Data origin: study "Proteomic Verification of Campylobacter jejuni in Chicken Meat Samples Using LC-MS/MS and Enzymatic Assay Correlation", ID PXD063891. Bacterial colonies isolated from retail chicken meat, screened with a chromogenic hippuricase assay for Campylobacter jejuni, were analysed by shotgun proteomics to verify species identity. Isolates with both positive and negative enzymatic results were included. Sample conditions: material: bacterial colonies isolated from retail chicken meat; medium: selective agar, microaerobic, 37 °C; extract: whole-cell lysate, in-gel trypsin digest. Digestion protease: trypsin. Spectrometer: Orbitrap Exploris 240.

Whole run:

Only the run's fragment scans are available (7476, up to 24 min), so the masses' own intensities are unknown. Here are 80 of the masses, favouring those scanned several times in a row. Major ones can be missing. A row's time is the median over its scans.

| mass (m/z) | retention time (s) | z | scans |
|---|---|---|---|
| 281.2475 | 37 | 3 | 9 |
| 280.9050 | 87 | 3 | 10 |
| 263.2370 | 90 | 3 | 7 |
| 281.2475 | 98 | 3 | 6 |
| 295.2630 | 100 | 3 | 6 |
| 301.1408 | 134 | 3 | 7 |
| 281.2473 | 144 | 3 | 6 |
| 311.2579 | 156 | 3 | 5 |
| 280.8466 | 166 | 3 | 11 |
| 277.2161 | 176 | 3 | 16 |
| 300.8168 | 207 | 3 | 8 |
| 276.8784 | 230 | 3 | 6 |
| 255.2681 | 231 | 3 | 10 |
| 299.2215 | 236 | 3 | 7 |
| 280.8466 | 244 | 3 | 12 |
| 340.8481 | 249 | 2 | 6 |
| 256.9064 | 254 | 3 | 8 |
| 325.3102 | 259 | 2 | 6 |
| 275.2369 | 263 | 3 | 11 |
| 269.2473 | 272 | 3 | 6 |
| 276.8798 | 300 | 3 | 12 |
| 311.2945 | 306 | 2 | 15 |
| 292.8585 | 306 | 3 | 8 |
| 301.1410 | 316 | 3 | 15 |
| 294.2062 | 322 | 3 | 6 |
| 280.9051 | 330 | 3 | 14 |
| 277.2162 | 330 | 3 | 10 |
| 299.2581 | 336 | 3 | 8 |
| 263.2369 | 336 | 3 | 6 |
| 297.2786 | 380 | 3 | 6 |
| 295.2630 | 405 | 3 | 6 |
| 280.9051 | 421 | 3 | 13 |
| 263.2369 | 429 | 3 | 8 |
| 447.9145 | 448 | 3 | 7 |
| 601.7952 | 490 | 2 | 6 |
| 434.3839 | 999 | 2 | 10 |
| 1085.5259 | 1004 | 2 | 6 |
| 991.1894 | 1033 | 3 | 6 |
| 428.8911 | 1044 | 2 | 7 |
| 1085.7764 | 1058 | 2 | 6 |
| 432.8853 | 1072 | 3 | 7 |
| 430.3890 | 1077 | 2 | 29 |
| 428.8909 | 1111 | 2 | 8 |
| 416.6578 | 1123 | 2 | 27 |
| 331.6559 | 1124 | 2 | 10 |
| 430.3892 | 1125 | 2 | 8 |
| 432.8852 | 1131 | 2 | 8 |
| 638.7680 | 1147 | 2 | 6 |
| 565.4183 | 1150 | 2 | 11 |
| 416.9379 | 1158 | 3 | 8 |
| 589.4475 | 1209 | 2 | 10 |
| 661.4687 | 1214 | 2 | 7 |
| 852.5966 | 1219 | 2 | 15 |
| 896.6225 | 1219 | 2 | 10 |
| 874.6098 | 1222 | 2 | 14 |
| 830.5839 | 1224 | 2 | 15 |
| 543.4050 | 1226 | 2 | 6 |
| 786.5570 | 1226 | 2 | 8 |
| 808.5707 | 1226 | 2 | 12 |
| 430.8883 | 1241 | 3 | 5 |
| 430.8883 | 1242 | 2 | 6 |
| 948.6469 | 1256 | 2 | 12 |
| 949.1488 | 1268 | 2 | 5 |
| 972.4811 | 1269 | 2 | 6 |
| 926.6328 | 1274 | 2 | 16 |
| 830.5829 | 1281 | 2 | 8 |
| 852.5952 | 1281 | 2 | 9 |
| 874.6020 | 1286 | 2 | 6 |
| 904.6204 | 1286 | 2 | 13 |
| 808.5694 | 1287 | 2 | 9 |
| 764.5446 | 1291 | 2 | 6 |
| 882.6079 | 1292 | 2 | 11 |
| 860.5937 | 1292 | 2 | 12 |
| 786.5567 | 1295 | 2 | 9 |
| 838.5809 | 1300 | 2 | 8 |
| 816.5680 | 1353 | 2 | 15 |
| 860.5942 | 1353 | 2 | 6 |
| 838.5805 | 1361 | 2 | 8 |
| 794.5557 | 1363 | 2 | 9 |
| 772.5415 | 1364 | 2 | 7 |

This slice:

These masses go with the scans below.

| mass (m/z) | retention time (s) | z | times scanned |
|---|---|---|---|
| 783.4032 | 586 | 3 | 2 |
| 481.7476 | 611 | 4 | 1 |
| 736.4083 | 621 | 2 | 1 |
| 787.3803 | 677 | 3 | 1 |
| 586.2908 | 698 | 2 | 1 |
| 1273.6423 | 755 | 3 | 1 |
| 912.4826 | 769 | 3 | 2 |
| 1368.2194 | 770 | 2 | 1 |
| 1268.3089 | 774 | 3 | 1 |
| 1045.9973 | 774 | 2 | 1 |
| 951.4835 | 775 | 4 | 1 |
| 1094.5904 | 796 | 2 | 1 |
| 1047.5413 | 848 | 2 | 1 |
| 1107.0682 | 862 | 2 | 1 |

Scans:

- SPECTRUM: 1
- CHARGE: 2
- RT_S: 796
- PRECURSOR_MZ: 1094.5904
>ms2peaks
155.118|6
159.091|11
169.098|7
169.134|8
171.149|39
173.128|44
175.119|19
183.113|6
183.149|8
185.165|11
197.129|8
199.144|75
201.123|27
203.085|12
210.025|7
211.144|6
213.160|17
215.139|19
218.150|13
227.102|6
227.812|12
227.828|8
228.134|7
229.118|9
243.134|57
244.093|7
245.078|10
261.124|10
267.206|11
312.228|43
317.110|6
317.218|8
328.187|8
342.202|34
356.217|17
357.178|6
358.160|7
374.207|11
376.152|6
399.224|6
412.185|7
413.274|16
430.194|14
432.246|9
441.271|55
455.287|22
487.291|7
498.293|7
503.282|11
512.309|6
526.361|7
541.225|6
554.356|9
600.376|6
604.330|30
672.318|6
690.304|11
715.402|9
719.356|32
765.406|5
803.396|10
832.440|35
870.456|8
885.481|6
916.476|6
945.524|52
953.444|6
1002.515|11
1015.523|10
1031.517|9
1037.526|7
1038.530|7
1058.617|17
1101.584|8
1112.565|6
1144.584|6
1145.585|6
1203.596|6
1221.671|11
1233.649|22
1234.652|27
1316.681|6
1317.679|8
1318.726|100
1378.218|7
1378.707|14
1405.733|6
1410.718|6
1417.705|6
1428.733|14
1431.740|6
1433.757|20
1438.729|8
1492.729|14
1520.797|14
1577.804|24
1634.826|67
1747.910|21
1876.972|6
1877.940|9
Fragment annotation:
  218.150 y2
  317.218 y3
  432.246 y4
  503.282 y5
  604.330 y6
  719.356 y7
  832.440 y8
  945.524 y9
  1058.617 y10
  1221.671 y11
  1318.726 y12
  1433.757 y13
  1520.797 y14
  1577.804 y15
  1634.826 y16
  1747.910 y17
  199.144 b2
  312.228 b3
  441.271 b4
  554.356 b5
  870.456 b9
  201.123 y2-NH3
  1112.565 b11-H2O
  171.149 a2
  413.274 a4
  526.361 a5
  185.165 int. VL-CO
  213.160 int. VL
  215.139 int. LE-CO
  228.134 int. LGG
  229.118 int. LD
  243.134 int. LE
  261.124 int. PY
  317.110 int. GGSD
  342.202 int. VLE
  356.217 int. LEL
  357.178 int. ELGG
  374.207 int. PYI
  376.152 int. DPY
  455.287 int. VLEL
  487.291 int. PYIL
  600.376 int. PYILL
  715.402 int. PYILLD
Leading candidate: VVLELGGSDPYILLDTADVAK (confidence 99%)

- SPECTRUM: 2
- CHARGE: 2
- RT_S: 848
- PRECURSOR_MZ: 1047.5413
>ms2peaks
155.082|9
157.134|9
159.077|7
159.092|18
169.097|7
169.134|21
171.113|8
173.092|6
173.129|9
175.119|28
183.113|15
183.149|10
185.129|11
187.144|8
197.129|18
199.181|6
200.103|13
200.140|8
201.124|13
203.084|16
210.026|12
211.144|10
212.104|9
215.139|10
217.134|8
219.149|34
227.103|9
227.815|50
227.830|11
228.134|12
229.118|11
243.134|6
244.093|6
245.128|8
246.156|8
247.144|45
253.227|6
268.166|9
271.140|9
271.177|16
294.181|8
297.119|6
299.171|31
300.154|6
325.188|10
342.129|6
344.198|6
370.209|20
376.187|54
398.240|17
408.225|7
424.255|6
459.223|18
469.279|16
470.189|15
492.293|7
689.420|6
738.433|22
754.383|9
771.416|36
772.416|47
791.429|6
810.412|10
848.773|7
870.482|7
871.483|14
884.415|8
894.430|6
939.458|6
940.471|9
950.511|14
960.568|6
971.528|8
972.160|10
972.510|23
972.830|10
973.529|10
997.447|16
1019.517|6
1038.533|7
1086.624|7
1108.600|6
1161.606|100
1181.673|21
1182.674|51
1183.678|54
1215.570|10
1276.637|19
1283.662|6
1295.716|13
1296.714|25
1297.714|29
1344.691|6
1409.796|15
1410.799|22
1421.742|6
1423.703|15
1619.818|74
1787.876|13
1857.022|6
Fragment annotation:
  175.119 y1
  492.293 y4
  738.433 y6
  950.511 y8
  1161.606 y10
  1276.637 y11
  1423.703 y12
  1619.818 y14
  810.412 y14++
  247.144 b2
  376.187 b3
  219.149 a2
  1038.533 precursor-H2O++
  344.198 int. PVF
  459.223 int. PVFD
Leading candidate: FVEVPVFDPNPDFVFLGR (confidence 99%)

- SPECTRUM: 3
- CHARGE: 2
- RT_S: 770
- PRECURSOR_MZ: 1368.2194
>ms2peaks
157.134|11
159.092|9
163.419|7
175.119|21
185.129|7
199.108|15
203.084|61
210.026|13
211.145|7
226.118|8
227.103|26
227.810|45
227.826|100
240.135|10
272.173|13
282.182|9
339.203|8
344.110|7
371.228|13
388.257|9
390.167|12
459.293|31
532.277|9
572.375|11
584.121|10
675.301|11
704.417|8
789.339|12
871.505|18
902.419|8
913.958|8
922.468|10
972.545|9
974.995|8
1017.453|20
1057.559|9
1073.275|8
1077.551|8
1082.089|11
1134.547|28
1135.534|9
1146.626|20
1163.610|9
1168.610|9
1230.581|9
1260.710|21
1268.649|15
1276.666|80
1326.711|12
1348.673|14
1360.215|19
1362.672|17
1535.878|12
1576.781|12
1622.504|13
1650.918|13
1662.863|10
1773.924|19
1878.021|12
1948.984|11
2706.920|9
Fragment annotation:
  388.257 y3
  459.293 y4
  572.375 y5
  871.505 y8
  972.545 y9
  1146.626 y11
  185.129 b2
  282.182 b3
  371.228 y3-NH3
  157.134 a2
Leading candidate: AIPEYGLDNIDFKISSTPAMLAQLK (confidence 90%)

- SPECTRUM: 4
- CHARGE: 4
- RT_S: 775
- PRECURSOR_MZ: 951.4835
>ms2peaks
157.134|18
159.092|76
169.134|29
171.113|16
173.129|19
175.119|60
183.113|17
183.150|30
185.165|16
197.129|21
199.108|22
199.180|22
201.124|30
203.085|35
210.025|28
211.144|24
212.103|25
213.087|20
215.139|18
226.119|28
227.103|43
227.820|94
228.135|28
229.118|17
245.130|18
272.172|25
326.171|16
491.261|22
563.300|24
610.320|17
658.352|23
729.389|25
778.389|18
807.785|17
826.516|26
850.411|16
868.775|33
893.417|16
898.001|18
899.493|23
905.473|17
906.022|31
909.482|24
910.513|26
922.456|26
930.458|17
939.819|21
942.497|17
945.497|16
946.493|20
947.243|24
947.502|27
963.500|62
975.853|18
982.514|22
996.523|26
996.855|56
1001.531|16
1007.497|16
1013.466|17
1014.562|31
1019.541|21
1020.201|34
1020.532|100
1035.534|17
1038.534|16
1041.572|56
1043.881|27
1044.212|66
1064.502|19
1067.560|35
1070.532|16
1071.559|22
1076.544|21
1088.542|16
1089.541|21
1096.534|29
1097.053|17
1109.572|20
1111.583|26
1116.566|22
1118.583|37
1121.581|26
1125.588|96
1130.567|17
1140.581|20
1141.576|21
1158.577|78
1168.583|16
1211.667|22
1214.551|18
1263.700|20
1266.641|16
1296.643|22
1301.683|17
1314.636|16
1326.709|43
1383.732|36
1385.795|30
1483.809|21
Fragment annotation:
  175.119 y1
  272.172 y2
  658.352 y6
  729.389 y7
  899.493 y9
  1125.588 y11
  563.300 y11++
  1296.643 y23++
  228.135 b2
  1211.667 b12
  1326.709 b13
  491.261 b10-H2O++
Leading candidate: NLGRGEATVTVIDPNPYMTYQPFLPEVAAGSIEPR (confidence 90%)

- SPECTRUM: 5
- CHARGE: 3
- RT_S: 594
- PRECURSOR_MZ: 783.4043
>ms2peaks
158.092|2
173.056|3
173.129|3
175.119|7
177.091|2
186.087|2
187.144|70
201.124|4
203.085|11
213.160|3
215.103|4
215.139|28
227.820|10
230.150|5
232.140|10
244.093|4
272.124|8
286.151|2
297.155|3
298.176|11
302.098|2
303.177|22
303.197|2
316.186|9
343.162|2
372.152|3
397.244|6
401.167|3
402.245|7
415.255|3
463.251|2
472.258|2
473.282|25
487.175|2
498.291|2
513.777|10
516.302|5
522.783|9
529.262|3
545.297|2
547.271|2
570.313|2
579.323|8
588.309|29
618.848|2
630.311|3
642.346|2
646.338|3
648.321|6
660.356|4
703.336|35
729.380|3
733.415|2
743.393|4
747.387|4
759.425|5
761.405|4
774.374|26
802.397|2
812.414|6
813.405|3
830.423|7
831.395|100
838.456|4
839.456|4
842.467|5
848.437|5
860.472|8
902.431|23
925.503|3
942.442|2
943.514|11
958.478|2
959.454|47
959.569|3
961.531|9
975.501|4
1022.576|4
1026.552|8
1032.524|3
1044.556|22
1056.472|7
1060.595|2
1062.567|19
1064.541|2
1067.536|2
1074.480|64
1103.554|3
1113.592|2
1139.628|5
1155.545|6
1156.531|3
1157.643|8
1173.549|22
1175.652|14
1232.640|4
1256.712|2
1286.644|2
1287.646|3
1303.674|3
Fragment annotation:
  175.119 y1
  232.140 y2
  303.177 y3
  402.245 y4
  473.282 y5
  588.309 y6
  703.336 y7
  774.374 y8
  831.395 y9
  902.431 y10
  959.454 y11
  1074.480 y12
  1173.549 y13
  1286.644 y14
  1067.536 y22++
  215.139 b2
  316.186 b3
  415.255 b4
  516.302 b5
  759.425 b7
  860.472 b8
  1062.567 b10
  1175.652 b11
  158.092 y1-NH3
  286.151 y3-NH3
  1056.472 y12-H2O
  1155.545 y13-H2O
  1156.531 y13-NH3
  958.478 y20-H2O++
  298.176 b3-H2O
  397.244 b4-H2O
  498.291 b5-H2O
  842.467 b8-H2O
  943.514 b9-H2O
  472.258 b9-H2O++
  1044.556 b10-H2O
  522.783 b10-H2O++
  1157.643 b11-H2O
  579.323 b11-H2O++
  1256.712 b12-H2O
  187.144 a2
  173.056 int. DG
  173.129 int. TV-CO
  186.087 int. GAG
  201.124 int. TV
  213.160 int. IV
  215.103 int. VD
  230.150 int. TK
  244.093 int. DGA
  272.124 int. VDG
  302.098 int. ADD
  343.162 int. VDGA
  401.167 int. DDAV
  1287.646 y14 iso1
Leading candidate: TITVTKDTTTIVDGAGADDAVAGR (confidence 99%)

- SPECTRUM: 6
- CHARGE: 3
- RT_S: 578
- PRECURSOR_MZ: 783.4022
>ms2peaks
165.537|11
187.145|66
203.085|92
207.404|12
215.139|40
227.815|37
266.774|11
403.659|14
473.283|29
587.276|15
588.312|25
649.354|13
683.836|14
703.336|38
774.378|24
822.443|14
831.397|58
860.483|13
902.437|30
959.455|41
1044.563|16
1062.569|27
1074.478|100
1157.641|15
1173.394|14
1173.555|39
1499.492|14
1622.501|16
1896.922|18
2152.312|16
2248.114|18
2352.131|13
Same precursor as scan 5 and at about the same time. Shared peaks include scan 5's y6, y7, y8, y9, y10, y11, y12 and y13.
Fragment annotation:
  473.283 y5
  588.312 y6
  703.336 y7
  774.378 y8
  831.397 y9
  902.437 y10
  959.455 y11
  1074.478 y12
  1173.555 y13
  587.276 y13++
  215.139 b2
  860.483 b8
  1062.569 b10
  1044.563 b10-H2O
  1157.641 b11-H2O
  187.145 a2
Leading candidate: TITVTKDTTTIVDGAGADDAVAGR (confidence 99%)

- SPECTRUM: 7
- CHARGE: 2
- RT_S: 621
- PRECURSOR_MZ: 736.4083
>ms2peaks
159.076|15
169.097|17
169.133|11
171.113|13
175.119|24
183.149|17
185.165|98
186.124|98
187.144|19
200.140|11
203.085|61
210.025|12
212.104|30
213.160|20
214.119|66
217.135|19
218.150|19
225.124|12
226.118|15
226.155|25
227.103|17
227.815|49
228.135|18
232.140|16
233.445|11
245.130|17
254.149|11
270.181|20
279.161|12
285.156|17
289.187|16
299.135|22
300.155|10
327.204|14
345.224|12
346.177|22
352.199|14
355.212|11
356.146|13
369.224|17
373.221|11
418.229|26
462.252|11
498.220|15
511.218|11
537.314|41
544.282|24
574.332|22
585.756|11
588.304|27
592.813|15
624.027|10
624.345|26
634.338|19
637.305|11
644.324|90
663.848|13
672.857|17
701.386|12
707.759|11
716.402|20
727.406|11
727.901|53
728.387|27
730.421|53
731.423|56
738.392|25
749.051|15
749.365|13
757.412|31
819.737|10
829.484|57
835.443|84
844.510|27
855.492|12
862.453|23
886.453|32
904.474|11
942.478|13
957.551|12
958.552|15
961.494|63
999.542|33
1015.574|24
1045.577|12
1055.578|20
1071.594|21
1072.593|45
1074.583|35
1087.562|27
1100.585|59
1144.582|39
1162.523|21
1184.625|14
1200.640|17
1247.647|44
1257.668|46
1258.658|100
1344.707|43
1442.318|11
Fragment annotation:
  175.119 y1
  232.140 y2
  345.224 y3
  574.332 y5
  730.421 y7
  957.551 y9
  1071.594 y11
  1200.640 y12
  1257.668 y13
  213.160 b2
  270.181 b3
  185.165 a2
  731.423 y7 iso1
  958.552 y9 iso1
  1072.593 y11 iso1
Leading candidate: VIGEGGNLGVTQLGR as its M+2 isotope (confidence 90%)

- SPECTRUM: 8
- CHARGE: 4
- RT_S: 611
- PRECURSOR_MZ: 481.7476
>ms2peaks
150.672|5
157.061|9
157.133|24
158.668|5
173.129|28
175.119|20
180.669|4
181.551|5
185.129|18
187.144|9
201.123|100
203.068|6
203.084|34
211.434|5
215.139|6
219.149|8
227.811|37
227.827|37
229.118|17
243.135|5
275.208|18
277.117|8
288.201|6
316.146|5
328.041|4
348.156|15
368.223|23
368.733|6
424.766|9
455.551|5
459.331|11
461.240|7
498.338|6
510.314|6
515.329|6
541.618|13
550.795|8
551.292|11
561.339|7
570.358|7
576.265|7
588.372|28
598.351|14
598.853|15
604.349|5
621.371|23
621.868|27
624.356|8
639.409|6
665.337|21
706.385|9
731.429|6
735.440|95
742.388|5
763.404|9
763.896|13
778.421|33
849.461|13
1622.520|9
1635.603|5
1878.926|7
Fragment annotation:
  175.119 y1
  510.314 y4
  624.356 y5
  763.404 y13++
  541.618 y14+++
  203.068 b2
Leading candidate: SDVPDFRPGDTLNVHVR (confidence 80%)

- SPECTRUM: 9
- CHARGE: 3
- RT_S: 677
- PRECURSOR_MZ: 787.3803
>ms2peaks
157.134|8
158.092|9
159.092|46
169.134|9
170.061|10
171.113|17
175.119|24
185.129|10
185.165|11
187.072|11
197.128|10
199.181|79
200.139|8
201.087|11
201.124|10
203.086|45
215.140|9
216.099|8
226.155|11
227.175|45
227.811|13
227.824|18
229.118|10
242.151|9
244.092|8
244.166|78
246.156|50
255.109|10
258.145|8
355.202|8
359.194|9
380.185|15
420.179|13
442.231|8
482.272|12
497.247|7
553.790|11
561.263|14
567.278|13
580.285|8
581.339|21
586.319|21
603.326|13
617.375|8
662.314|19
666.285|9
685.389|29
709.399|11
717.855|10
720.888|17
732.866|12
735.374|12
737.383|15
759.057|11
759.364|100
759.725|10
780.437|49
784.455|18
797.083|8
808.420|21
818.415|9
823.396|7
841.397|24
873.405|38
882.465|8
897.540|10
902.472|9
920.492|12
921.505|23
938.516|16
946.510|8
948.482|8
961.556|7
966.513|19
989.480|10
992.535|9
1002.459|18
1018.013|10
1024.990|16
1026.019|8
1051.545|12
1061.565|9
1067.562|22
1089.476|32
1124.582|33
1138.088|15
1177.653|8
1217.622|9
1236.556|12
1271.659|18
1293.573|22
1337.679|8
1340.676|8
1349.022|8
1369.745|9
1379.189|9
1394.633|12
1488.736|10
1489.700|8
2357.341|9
Fragment annotation:
  175.119 y1
  246.156 y2
  561.263 y5
  662.314 y6
  759.364 y7
  380.185 y7++
  873.405 y8
  1002.459 y9
  1089.476 y10
  1236.556 y11
  1293.573 y12
  1394.633 y13
  482.272 b4
  581.339 b5
  709.399 b6
  355.202 b6++
  780.437 b7
  966.513 b8
  1067.562 b9
  1124.582 b10
  1271.659 b11
  158.092 y1-NH3
  255.109 b2-NH3
  553.790 b10-H2O++
  1340.676 b12-H2O
  841.397 b15-NH3++
  938.516 a8
  187.072 int. DA
  201.087 int. AE
  216.099 int. EN-CO
  244.092 int. EN
  159.092 imm(W)
Leading candidate: DRPIVQAWTGFSENPTAEDAR (confidence 99%)

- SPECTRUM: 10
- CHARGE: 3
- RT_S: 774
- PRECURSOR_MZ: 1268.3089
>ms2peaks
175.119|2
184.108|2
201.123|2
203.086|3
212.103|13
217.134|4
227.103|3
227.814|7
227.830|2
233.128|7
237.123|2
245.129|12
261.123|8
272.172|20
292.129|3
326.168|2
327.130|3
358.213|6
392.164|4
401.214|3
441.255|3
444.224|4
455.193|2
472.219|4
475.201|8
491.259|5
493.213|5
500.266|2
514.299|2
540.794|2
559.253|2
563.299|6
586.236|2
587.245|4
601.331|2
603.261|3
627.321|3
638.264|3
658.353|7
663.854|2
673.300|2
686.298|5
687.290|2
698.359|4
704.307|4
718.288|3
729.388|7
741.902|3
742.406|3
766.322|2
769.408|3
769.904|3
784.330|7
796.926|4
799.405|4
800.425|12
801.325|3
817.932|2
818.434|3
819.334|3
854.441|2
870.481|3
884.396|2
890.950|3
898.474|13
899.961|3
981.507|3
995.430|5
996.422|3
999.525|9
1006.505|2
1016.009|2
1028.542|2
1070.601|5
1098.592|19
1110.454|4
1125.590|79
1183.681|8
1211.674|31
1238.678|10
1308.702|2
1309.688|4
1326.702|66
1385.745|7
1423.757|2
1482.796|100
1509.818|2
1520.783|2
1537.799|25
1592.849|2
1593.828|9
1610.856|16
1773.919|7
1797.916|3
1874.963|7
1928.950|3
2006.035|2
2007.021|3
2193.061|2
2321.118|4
Same neutral mass as scan 4, at another charge and at about the same time. The peaks in common include scan 4's b12, b13, y1, y2, y6, y7, y11 and y11++.
Fragment annotation:
  175.119 y1
  272.172 y2
  401.214 y3
  514.299 y4
  601.331 y5
  658.353 y6
  729.388 y7
  800.425 y8
  1028.542 y10
  1125.590 y11
  563.299 y11++
  1238.678 y12
  1385.745 y13
  1482.796 y14
  741.902 y14++
  1610.856 y15
  1773.919 y16
  1874.963 y17
  441.255 b4
  627.321 b6
  698.359 b7
  799.405 b8
  898.474 b9
  999.525 b10
  500.266 b10++
  1098.592 b11
  1211.674 b12
  1326.702 b13
  663.854 b13++
  1423.757 b14
  1537.799 b15
  769.408 b15++
  817.932 b16++
  1797.916 b17
  1928.950 b18
  2193.061 b20
  2321.118 b21
  1592.849 y15-H2O
  1593.828 y15-NH3
  796.926 y15-H2O++
  981.507 b10-H2O
  491.259 b10-H2O++
  540.794 b11-H2O++
  1308.702 b13-H2O
  1309.688 b13-NH3
  1520.783 b15-NH3
  890.950 b17-NH3++
  1006.505 b19-H2O++
  870.481 a9
  1070.601 a11
  1183.681 a12
  184.108 int. PN-CO
  201.123 int. TV
  212.103 int. PN
  217.134 int. PF-CO
  227.103 int. PE
  233.128 int. PY-CO
  245.129 int. PF
  261.123 int. PY
  292.129 int. YQ
  327.130 int. DPN
  358.213 int. PFL
  392.164 int. PYM
  472.219 int. PNPY
  493.213 int. PYMT
  603.261 int. PNPYM
  704.307 int. PNPYMT
  784.330 int. PYMTYQ
  742.406 y14++ iso1
  769.904 b15++ iso1
  818.434 b16++ iso1
Leading candidate: NLGRGEATVTVIDPNPYMTYQPFLPEVAAGSIEPR (confidence 99%)

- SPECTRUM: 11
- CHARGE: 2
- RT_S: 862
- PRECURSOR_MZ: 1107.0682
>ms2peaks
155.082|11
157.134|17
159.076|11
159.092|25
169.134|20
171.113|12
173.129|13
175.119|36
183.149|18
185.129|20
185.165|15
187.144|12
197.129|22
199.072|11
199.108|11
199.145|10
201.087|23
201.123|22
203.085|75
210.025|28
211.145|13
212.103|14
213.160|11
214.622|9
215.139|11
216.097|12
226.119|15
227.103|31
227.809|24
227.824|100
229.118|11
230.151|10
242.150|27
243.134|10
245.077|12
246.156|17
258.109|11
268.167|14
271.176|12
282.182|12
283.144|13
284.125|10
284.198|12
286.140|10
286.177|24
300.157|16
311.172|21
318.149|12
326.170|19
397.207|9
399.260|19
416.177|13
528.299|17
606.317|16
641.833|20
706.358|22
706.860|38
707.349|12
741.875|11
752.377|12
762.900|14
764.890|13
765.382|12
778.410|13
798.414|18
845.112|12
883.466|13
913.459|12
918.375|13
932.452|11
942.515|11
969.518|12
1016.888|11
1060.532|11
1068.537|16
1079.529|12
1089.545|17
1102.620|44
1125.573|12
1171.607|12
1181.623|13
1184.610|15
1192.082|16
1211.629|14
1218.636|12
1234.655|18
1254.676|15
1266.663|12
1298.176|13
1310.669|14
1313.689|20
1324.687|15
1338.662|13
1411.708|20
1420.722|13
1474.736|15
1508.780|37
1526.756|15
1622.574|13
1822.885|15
Fragment annotation:
  286.177 b3
  399.260 b4
  528.299 b5
  1211.629 b11
  1411.708 b13
  201.087 y2-H2O
  416.177 y5-H2O
  913.459 y10-H2O
  155.082 b2-H2O
  268.167 b3-H2O
Leading candidate: TALIEQQGQLEAELAALAGSEA (confidence 90%)

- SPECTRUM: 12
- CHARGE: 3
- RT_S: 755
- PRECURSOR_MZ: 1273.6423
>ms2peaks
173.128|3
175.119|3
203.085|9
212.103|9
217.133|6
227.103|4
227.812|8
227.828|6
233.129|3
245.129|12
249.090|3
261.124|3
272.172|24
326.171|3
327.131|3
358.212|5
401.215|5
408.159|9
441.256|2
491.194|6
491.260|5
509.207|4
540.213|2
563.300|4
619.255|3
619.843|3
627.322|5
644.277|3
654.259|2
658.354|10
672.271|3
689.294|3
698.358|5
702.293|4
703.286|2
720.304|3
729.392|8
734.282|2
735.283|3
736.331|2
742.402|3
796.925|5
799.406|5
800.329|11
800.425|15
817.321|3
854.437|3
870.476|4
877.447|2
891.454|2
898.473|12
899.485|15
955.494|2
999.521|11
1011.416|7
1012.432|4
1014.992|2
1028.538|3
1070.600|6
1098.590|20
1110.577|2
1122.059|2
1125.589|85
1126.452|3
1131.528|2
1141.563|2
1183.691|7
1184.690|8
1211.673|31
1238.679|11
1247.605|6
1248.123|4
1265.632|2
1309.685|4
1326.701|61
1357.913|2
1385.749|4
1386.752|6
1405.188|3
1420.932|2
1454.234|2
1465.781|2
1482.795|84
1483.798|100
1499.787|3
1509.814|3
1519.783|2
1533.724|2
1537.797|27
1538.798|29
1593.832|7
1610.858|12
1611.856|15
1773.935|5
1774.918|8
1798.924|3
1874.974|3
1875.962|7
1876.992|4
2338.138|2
Relative to scan 4, the neutral mass is about 16.00 Da heavier. The peaks in common include scan 4's b13, y1, y2, y6, y7, y9, y11 and y11++.
Fragment annotation:
  175.119 y1
  272.172 y2
  401.215 y3
  658.354 y6
  729.392 y7
  800.425 y8
  899.485 y9
  1028.538 y10
  1125.589 y11
  563.300 y11++
  1238.679 y12
  619.843 y12++
  1385.749 y13
  1482.795 y14
  1610.858 y15
  1773.935 y16
  1874.974 y17
  1141.563 y20++
  441.256 b4
  627.322 b6
  698.358 b7
  799.406 b8
  898.473 b9
  999.521 b10
  1098.590 b11
  1211.673 b12
  1326.701 b13
  1537.797 b15
  1465.781 y14-NH3
  1593.832 y15-NH3
  796.925 y15-H2O++
  491.260 b10-H2O++
  1309.685 b13-NH3
  1519.783 b15-H2O
  1014.992 b19-NH3++
  870.476 a9
  1070.600 a11
  212.103 int. PN
  217.133 int. PF-CO
  227.103 int. PE
  233.129 int. PY-CO
  245.129 int. PF
  249.090 int. M(+15.99)T
  261.124 int. PY
  326.171 int. IDP
  327.131 int. DPN
  358.212 int. PFL
  408.159 int. PYM(+15.99)
  509.207 int. PYM(+15.99)T
  540.213 int. M(+15.99)TYQ
  619.255 int. PNPYM(+15.99)
  672.271 int. PYM(+15.99)TY
  720.304 int. PNPYM(+15.99)T
  800.329 int. PYM(+15.99)TYQ
  1386.752 y13 iso1
  1483.798 y14 iso1
  1538.798 b15 iso1
  1611.856 y15 iso1
Leading candidate: NLGRGEATVTVIDPNPYM(+15.99)TYQPFLPEVAAGSIEPR (confidence 98%)

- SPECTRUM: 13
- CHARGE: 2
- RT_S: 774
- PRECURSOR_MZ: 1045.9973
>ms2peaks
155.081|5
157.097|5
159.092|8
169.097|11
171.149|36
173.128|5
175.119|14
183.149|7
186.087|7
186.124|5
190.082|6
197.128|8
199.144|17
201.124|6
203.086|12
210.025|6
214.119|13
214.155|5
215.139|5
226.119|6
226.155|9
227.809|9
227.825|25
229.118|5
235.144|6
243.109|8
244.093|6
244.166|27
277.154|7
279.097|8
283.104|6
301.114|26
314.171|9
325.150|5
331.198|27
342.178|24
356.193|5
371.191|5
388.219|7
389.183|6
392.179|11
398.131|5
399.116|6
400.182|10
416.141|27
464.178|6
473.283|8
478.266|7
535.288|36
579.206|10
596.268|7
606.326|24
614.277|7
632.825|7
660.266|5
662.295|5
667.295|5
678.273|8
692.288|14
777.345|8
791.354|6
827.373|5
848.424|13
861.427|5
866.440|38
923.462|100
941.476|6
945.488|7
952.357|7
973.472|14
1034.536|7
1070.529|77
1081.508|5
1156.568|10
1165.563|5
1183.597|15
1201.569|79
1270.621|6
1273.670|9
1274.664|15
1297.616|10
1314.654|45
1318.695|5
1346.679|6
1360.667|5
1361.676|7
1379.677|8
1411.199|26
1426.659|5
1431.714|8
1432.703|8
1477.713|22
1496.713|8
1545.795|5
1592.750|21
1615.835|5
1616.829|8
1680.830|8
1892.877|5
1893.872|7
Fragment annotation:
  244.166 y2
  331.198 y3
  478.266 y4
  535.288 y5
  606.326 y6
  866.440 y8
  923.462 y9
  1070.529 y10
  1201.569 y11
  1314.654 y12
  1477.713 y13
  1592.750 y14
  199.144 b2
  314.171 b3
  371.191 b4
  614.277 b6
  777.345 b7
  226.155 y2-H2O
  848.424 y8-H2O
  596.268 b6-H2O
  171.149 a2
  155.081 int. GP
  186.087 int. GQ
  244.093 int. QD
  277.154 int. YL
  279.097 int. DY
  301.114 int. DGQ
  389.183 int. GPYA
  392.179 int. DYL
  400.182 int. VDGQ
  416.141 int. DGQD
  464.178 int. GQDY
Leading candidate: VVDGQDYLMFGPYAGFSPK (confidence 99%)
Further peaks fit a co-eluting peptide: DSLRLEAGMPLYGNELTLDTTPYDAGLGR, 3+, precursor 1046.85. Ions: y1 175.119, y5 473.283, b9 973.472, b12 1346.679, y13 1379.677

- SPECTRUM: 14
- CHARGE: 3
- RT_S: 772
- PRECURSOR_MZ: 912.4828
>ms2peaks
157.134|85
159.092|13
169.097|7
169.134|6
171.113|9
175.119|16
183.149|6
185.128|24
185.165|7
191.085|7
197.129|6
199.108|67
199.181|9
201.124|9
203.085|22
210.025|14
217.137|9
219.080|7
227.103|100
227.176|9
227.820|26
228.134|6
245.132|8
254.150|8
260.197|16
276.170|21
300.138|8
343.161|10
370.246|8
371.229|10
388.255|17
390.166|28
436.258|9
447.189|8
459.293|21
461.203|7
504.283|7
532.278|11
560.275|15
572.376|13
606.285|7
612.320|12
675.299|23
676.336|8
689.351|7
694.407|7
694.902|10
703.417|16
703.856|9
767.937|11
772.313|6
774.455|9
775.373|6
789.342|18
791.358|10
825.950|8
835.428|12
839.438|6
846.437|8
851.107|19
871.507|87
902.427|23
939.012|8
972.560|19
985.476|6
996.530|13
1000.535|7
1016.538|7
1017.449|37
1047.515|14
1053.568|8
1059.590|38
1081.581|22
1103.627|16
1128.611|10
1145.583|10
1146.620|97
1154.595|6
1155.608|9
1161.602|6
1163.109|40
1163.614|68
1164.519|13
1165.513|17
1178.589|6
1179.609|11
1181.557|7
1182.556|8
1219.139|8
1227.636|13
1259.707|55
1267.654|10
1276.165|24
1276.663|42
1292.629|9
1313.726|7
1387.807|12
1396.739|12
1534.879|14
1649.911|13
Same neutral mass as scan 3, in a different charge state and at about the same time. The peaks in common include that scan's b2, y3, y4, y5, y8, y9 and y11.
Fragment annotation:
  260.197 y2
  388.255 y3
  459.293 y4
  572.376 y5
  703.417 y6
  774.455 y7
  871.507 y8
  436.258 y8++
  972.560 y9
  1059.590 y10
  1146.620 y11
  1259.707 y12
  1387.807 y13
  694.407 y13++
  1534.879 y14
  767.937 y14++
  1649.911 y15
  939.012 y17++
  996.530 y18++
  1081.581 y20++
  1163.109 y21++
  1227.636 y22++
  1276.165 y23++
  851.107 y23+++
  185.128 b2
  370.246 y3-H2O
  371.229 y3-NH3
  1128.611 y11-H2O
  1154.595 y21-NH3++
  1267.654 y23-NH3++
  157.134 a2
  169.097 int. PA
  171.113 int. GL
  199.108 int. TP
  201.124 int. IS
  203.085 int. AM
  217.137 int. ML-CO
  227.103 int. PE
  228.134 int. NI
  245.132 int. ML
  276.170 int. FK
  300.138 int. PAM
  343.161 int. LDN
  390.166 int. PEY
  447.189 int. PEYG
  504.283 int. IDFK
  560.275 int. PEYGL
  612.320 int. PAMLAQ
  675.299 int. PEYGLD
  1163.614 y21++ iso1
  1276.663 y23++ iso1
Leading candidate: AIPEYGLDNIDFKISSTPAMLAQLK (confidence 99%)

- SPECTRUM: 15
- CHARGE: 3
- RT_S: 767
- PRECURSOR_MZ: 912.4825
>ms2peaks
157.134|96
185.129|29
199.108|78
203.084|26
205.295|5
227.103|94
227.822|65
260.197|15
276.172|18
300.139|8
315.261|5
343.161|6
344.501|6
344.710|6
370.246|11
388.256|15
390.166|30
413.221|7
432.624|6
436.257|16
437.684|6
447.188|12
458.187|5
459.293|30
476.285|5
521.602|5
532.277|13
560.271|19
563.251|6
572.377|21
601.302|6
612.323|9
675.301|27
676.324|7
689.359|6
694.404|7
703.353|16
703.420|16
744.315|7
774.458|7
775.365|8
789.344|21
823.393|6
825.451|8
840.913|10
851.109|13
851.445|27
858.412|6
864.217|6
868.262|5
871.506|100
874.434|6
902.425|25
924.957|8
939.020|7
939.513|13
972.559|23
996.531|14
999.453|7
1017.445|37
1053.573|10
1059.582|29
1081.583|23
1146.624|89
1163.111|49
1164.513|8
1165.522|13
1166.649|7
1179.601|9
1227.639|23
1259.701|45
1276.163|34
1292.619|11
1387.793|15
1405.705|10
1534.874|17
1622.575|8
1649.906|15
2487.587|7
Same precursor as scan 14 and at about the same time. Recurring here: scan 14's y15, y17++, y18++, y20++, y21++, y22++, y23++ and y23+++.
Fragment annotation:
  260.197 y2
  388.256 y3
  459.293 y4
  572.377 y5
  703.420 y6
  774.458 y7
  871.506 y8
  436.257 y8++
  972.559 y9
  1059.582 y10
  1146.624 y11
  1259.701 y12
  1387.793 y13
  694.404 y13++
  1534.874 y14
  1649.906 y15
  825.451 y15++
  939.020 y17++
  996.531 y18++
  1081.583 y20++
  1163.111 y21++
  1227.639 y22++
  1276.163 y23++
  851.109 y23+++
  185.129 b2
  370.246 y3-H2O
  157.134 a2
  199.108 int. TP
  203.084 int. AM
  227.103 int. PE
  276.172 int. FK
  300.139 int. PAM
  343.161 int. LDN
  390.166 int. PEY
  413.221 int. PAML
  447.188 int. PEYG
  458.187 int. DNID
  476.285 int. FKIS
  560.271 int. PEYGL
  612.323 int. PAMLAQ
  675.301 int. PEYGLD
  851.445 y23+++ iso1
  939.513 y17++ iso1
Leading candidate: AIPEYGLDNIDFKISSTPAMLAQLK (confidence 99%)

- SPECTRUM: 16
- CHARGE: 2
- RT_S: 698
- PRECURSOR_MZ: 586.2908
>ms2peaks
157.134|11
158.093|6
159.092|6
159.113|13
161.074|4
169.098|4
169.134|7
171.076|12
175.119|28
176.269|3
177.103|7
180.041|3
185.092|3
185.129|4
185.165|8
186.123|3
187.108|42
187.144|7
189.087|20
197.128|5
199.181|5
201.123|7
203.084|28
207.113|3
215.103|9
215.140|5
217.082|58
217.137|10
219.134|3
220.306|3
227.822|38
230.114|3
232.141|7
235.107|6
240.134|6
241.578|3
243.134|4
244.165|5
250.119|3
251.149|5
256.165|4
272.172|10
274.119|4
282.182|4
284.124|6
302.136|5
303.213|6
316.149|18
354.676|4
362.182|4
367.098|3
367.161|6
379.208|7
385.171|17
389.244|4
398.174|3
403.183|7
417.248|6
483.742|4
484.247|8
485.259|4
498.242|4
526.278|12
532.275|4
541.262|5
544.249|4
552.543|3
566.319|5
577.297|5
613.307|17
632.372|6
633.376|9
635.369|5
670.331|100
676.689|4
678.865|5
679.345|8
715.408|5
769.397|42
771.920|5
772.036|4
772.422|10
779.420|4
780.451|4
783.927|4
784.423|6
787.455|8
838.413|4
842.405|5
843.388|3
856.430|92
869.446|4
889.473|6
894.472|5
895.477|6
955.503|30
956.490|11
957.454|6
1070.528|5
Fragment annotation:
  175.119 y1
  232.141 y2
  379.208 y3
  526.278 y4
  613.307 y5
  670.331 y6
  769.397 y7
  856.430 y8
  955.503 y9
  1070.528 y10
  217.082 b2
  316.149 b3
  403.183 b4
  158.093 y1-NH3
  362.182 y3-NH3
  838.413 y8-H2O
  385.171 b4-H2O
  541.262 b6-H2O
  189.087 a2
  159.113 int. VS-CO
  169.098 int. VS-H2O
  187.108 int. VS
  207.113 int. SF-CO
  215.103 int. DV
  235.107 int. SF
  284.124 int. DVS-H2O
  302.136 int. DVS
Leading candidate: TDVSVGSFFGR (confidence 99%)

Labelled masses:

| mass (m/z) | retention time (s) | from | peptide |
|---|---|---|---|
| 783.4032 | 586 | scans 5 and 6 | TITVTKDTTTIVDGAGADDAVAGR |
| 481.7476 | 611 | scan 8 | SDVPDFRPGDTLNVHVR (uncertain) |
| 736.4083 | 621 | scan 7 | VIGEGGNLGVTQLGR as its M+2 isotope |
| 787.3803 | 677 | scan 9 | DRPIVQAWTGFSENPTAEDAR |
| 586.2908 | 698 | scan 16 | TDVSVGSFFGR |
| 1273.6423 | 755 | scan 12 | NLGRGEATVTVIDPNPYM(+15.99)TYQPFLPEVAAGSIEPR |
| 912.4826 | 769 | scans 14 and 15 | AIPEYGLDNIDFKISSTPAMLAQLK |
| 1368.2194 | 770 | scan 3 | AIPEYGLDNIDFKISSTPAMLAQLK |
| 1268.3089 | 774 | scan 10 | NLGRGEATVTVIDPNPYMTYQPFLPEVAAGSIEPR |
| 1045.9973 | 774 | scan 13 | VVDGQDYLMFGPYAGFSPK |
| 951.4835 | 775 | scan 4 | NLGRGEATVTVIDPNPYMTYQPFLPEVAAGSIEPR |
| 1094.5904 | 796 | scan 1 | VVLELGGSDPYILLDTADVAK |
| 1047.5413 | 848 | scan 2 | FVEVPVFDPNPDFVFLGR |
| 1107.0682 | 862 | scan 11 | TALIEQQGQLEAELAALAGSEA |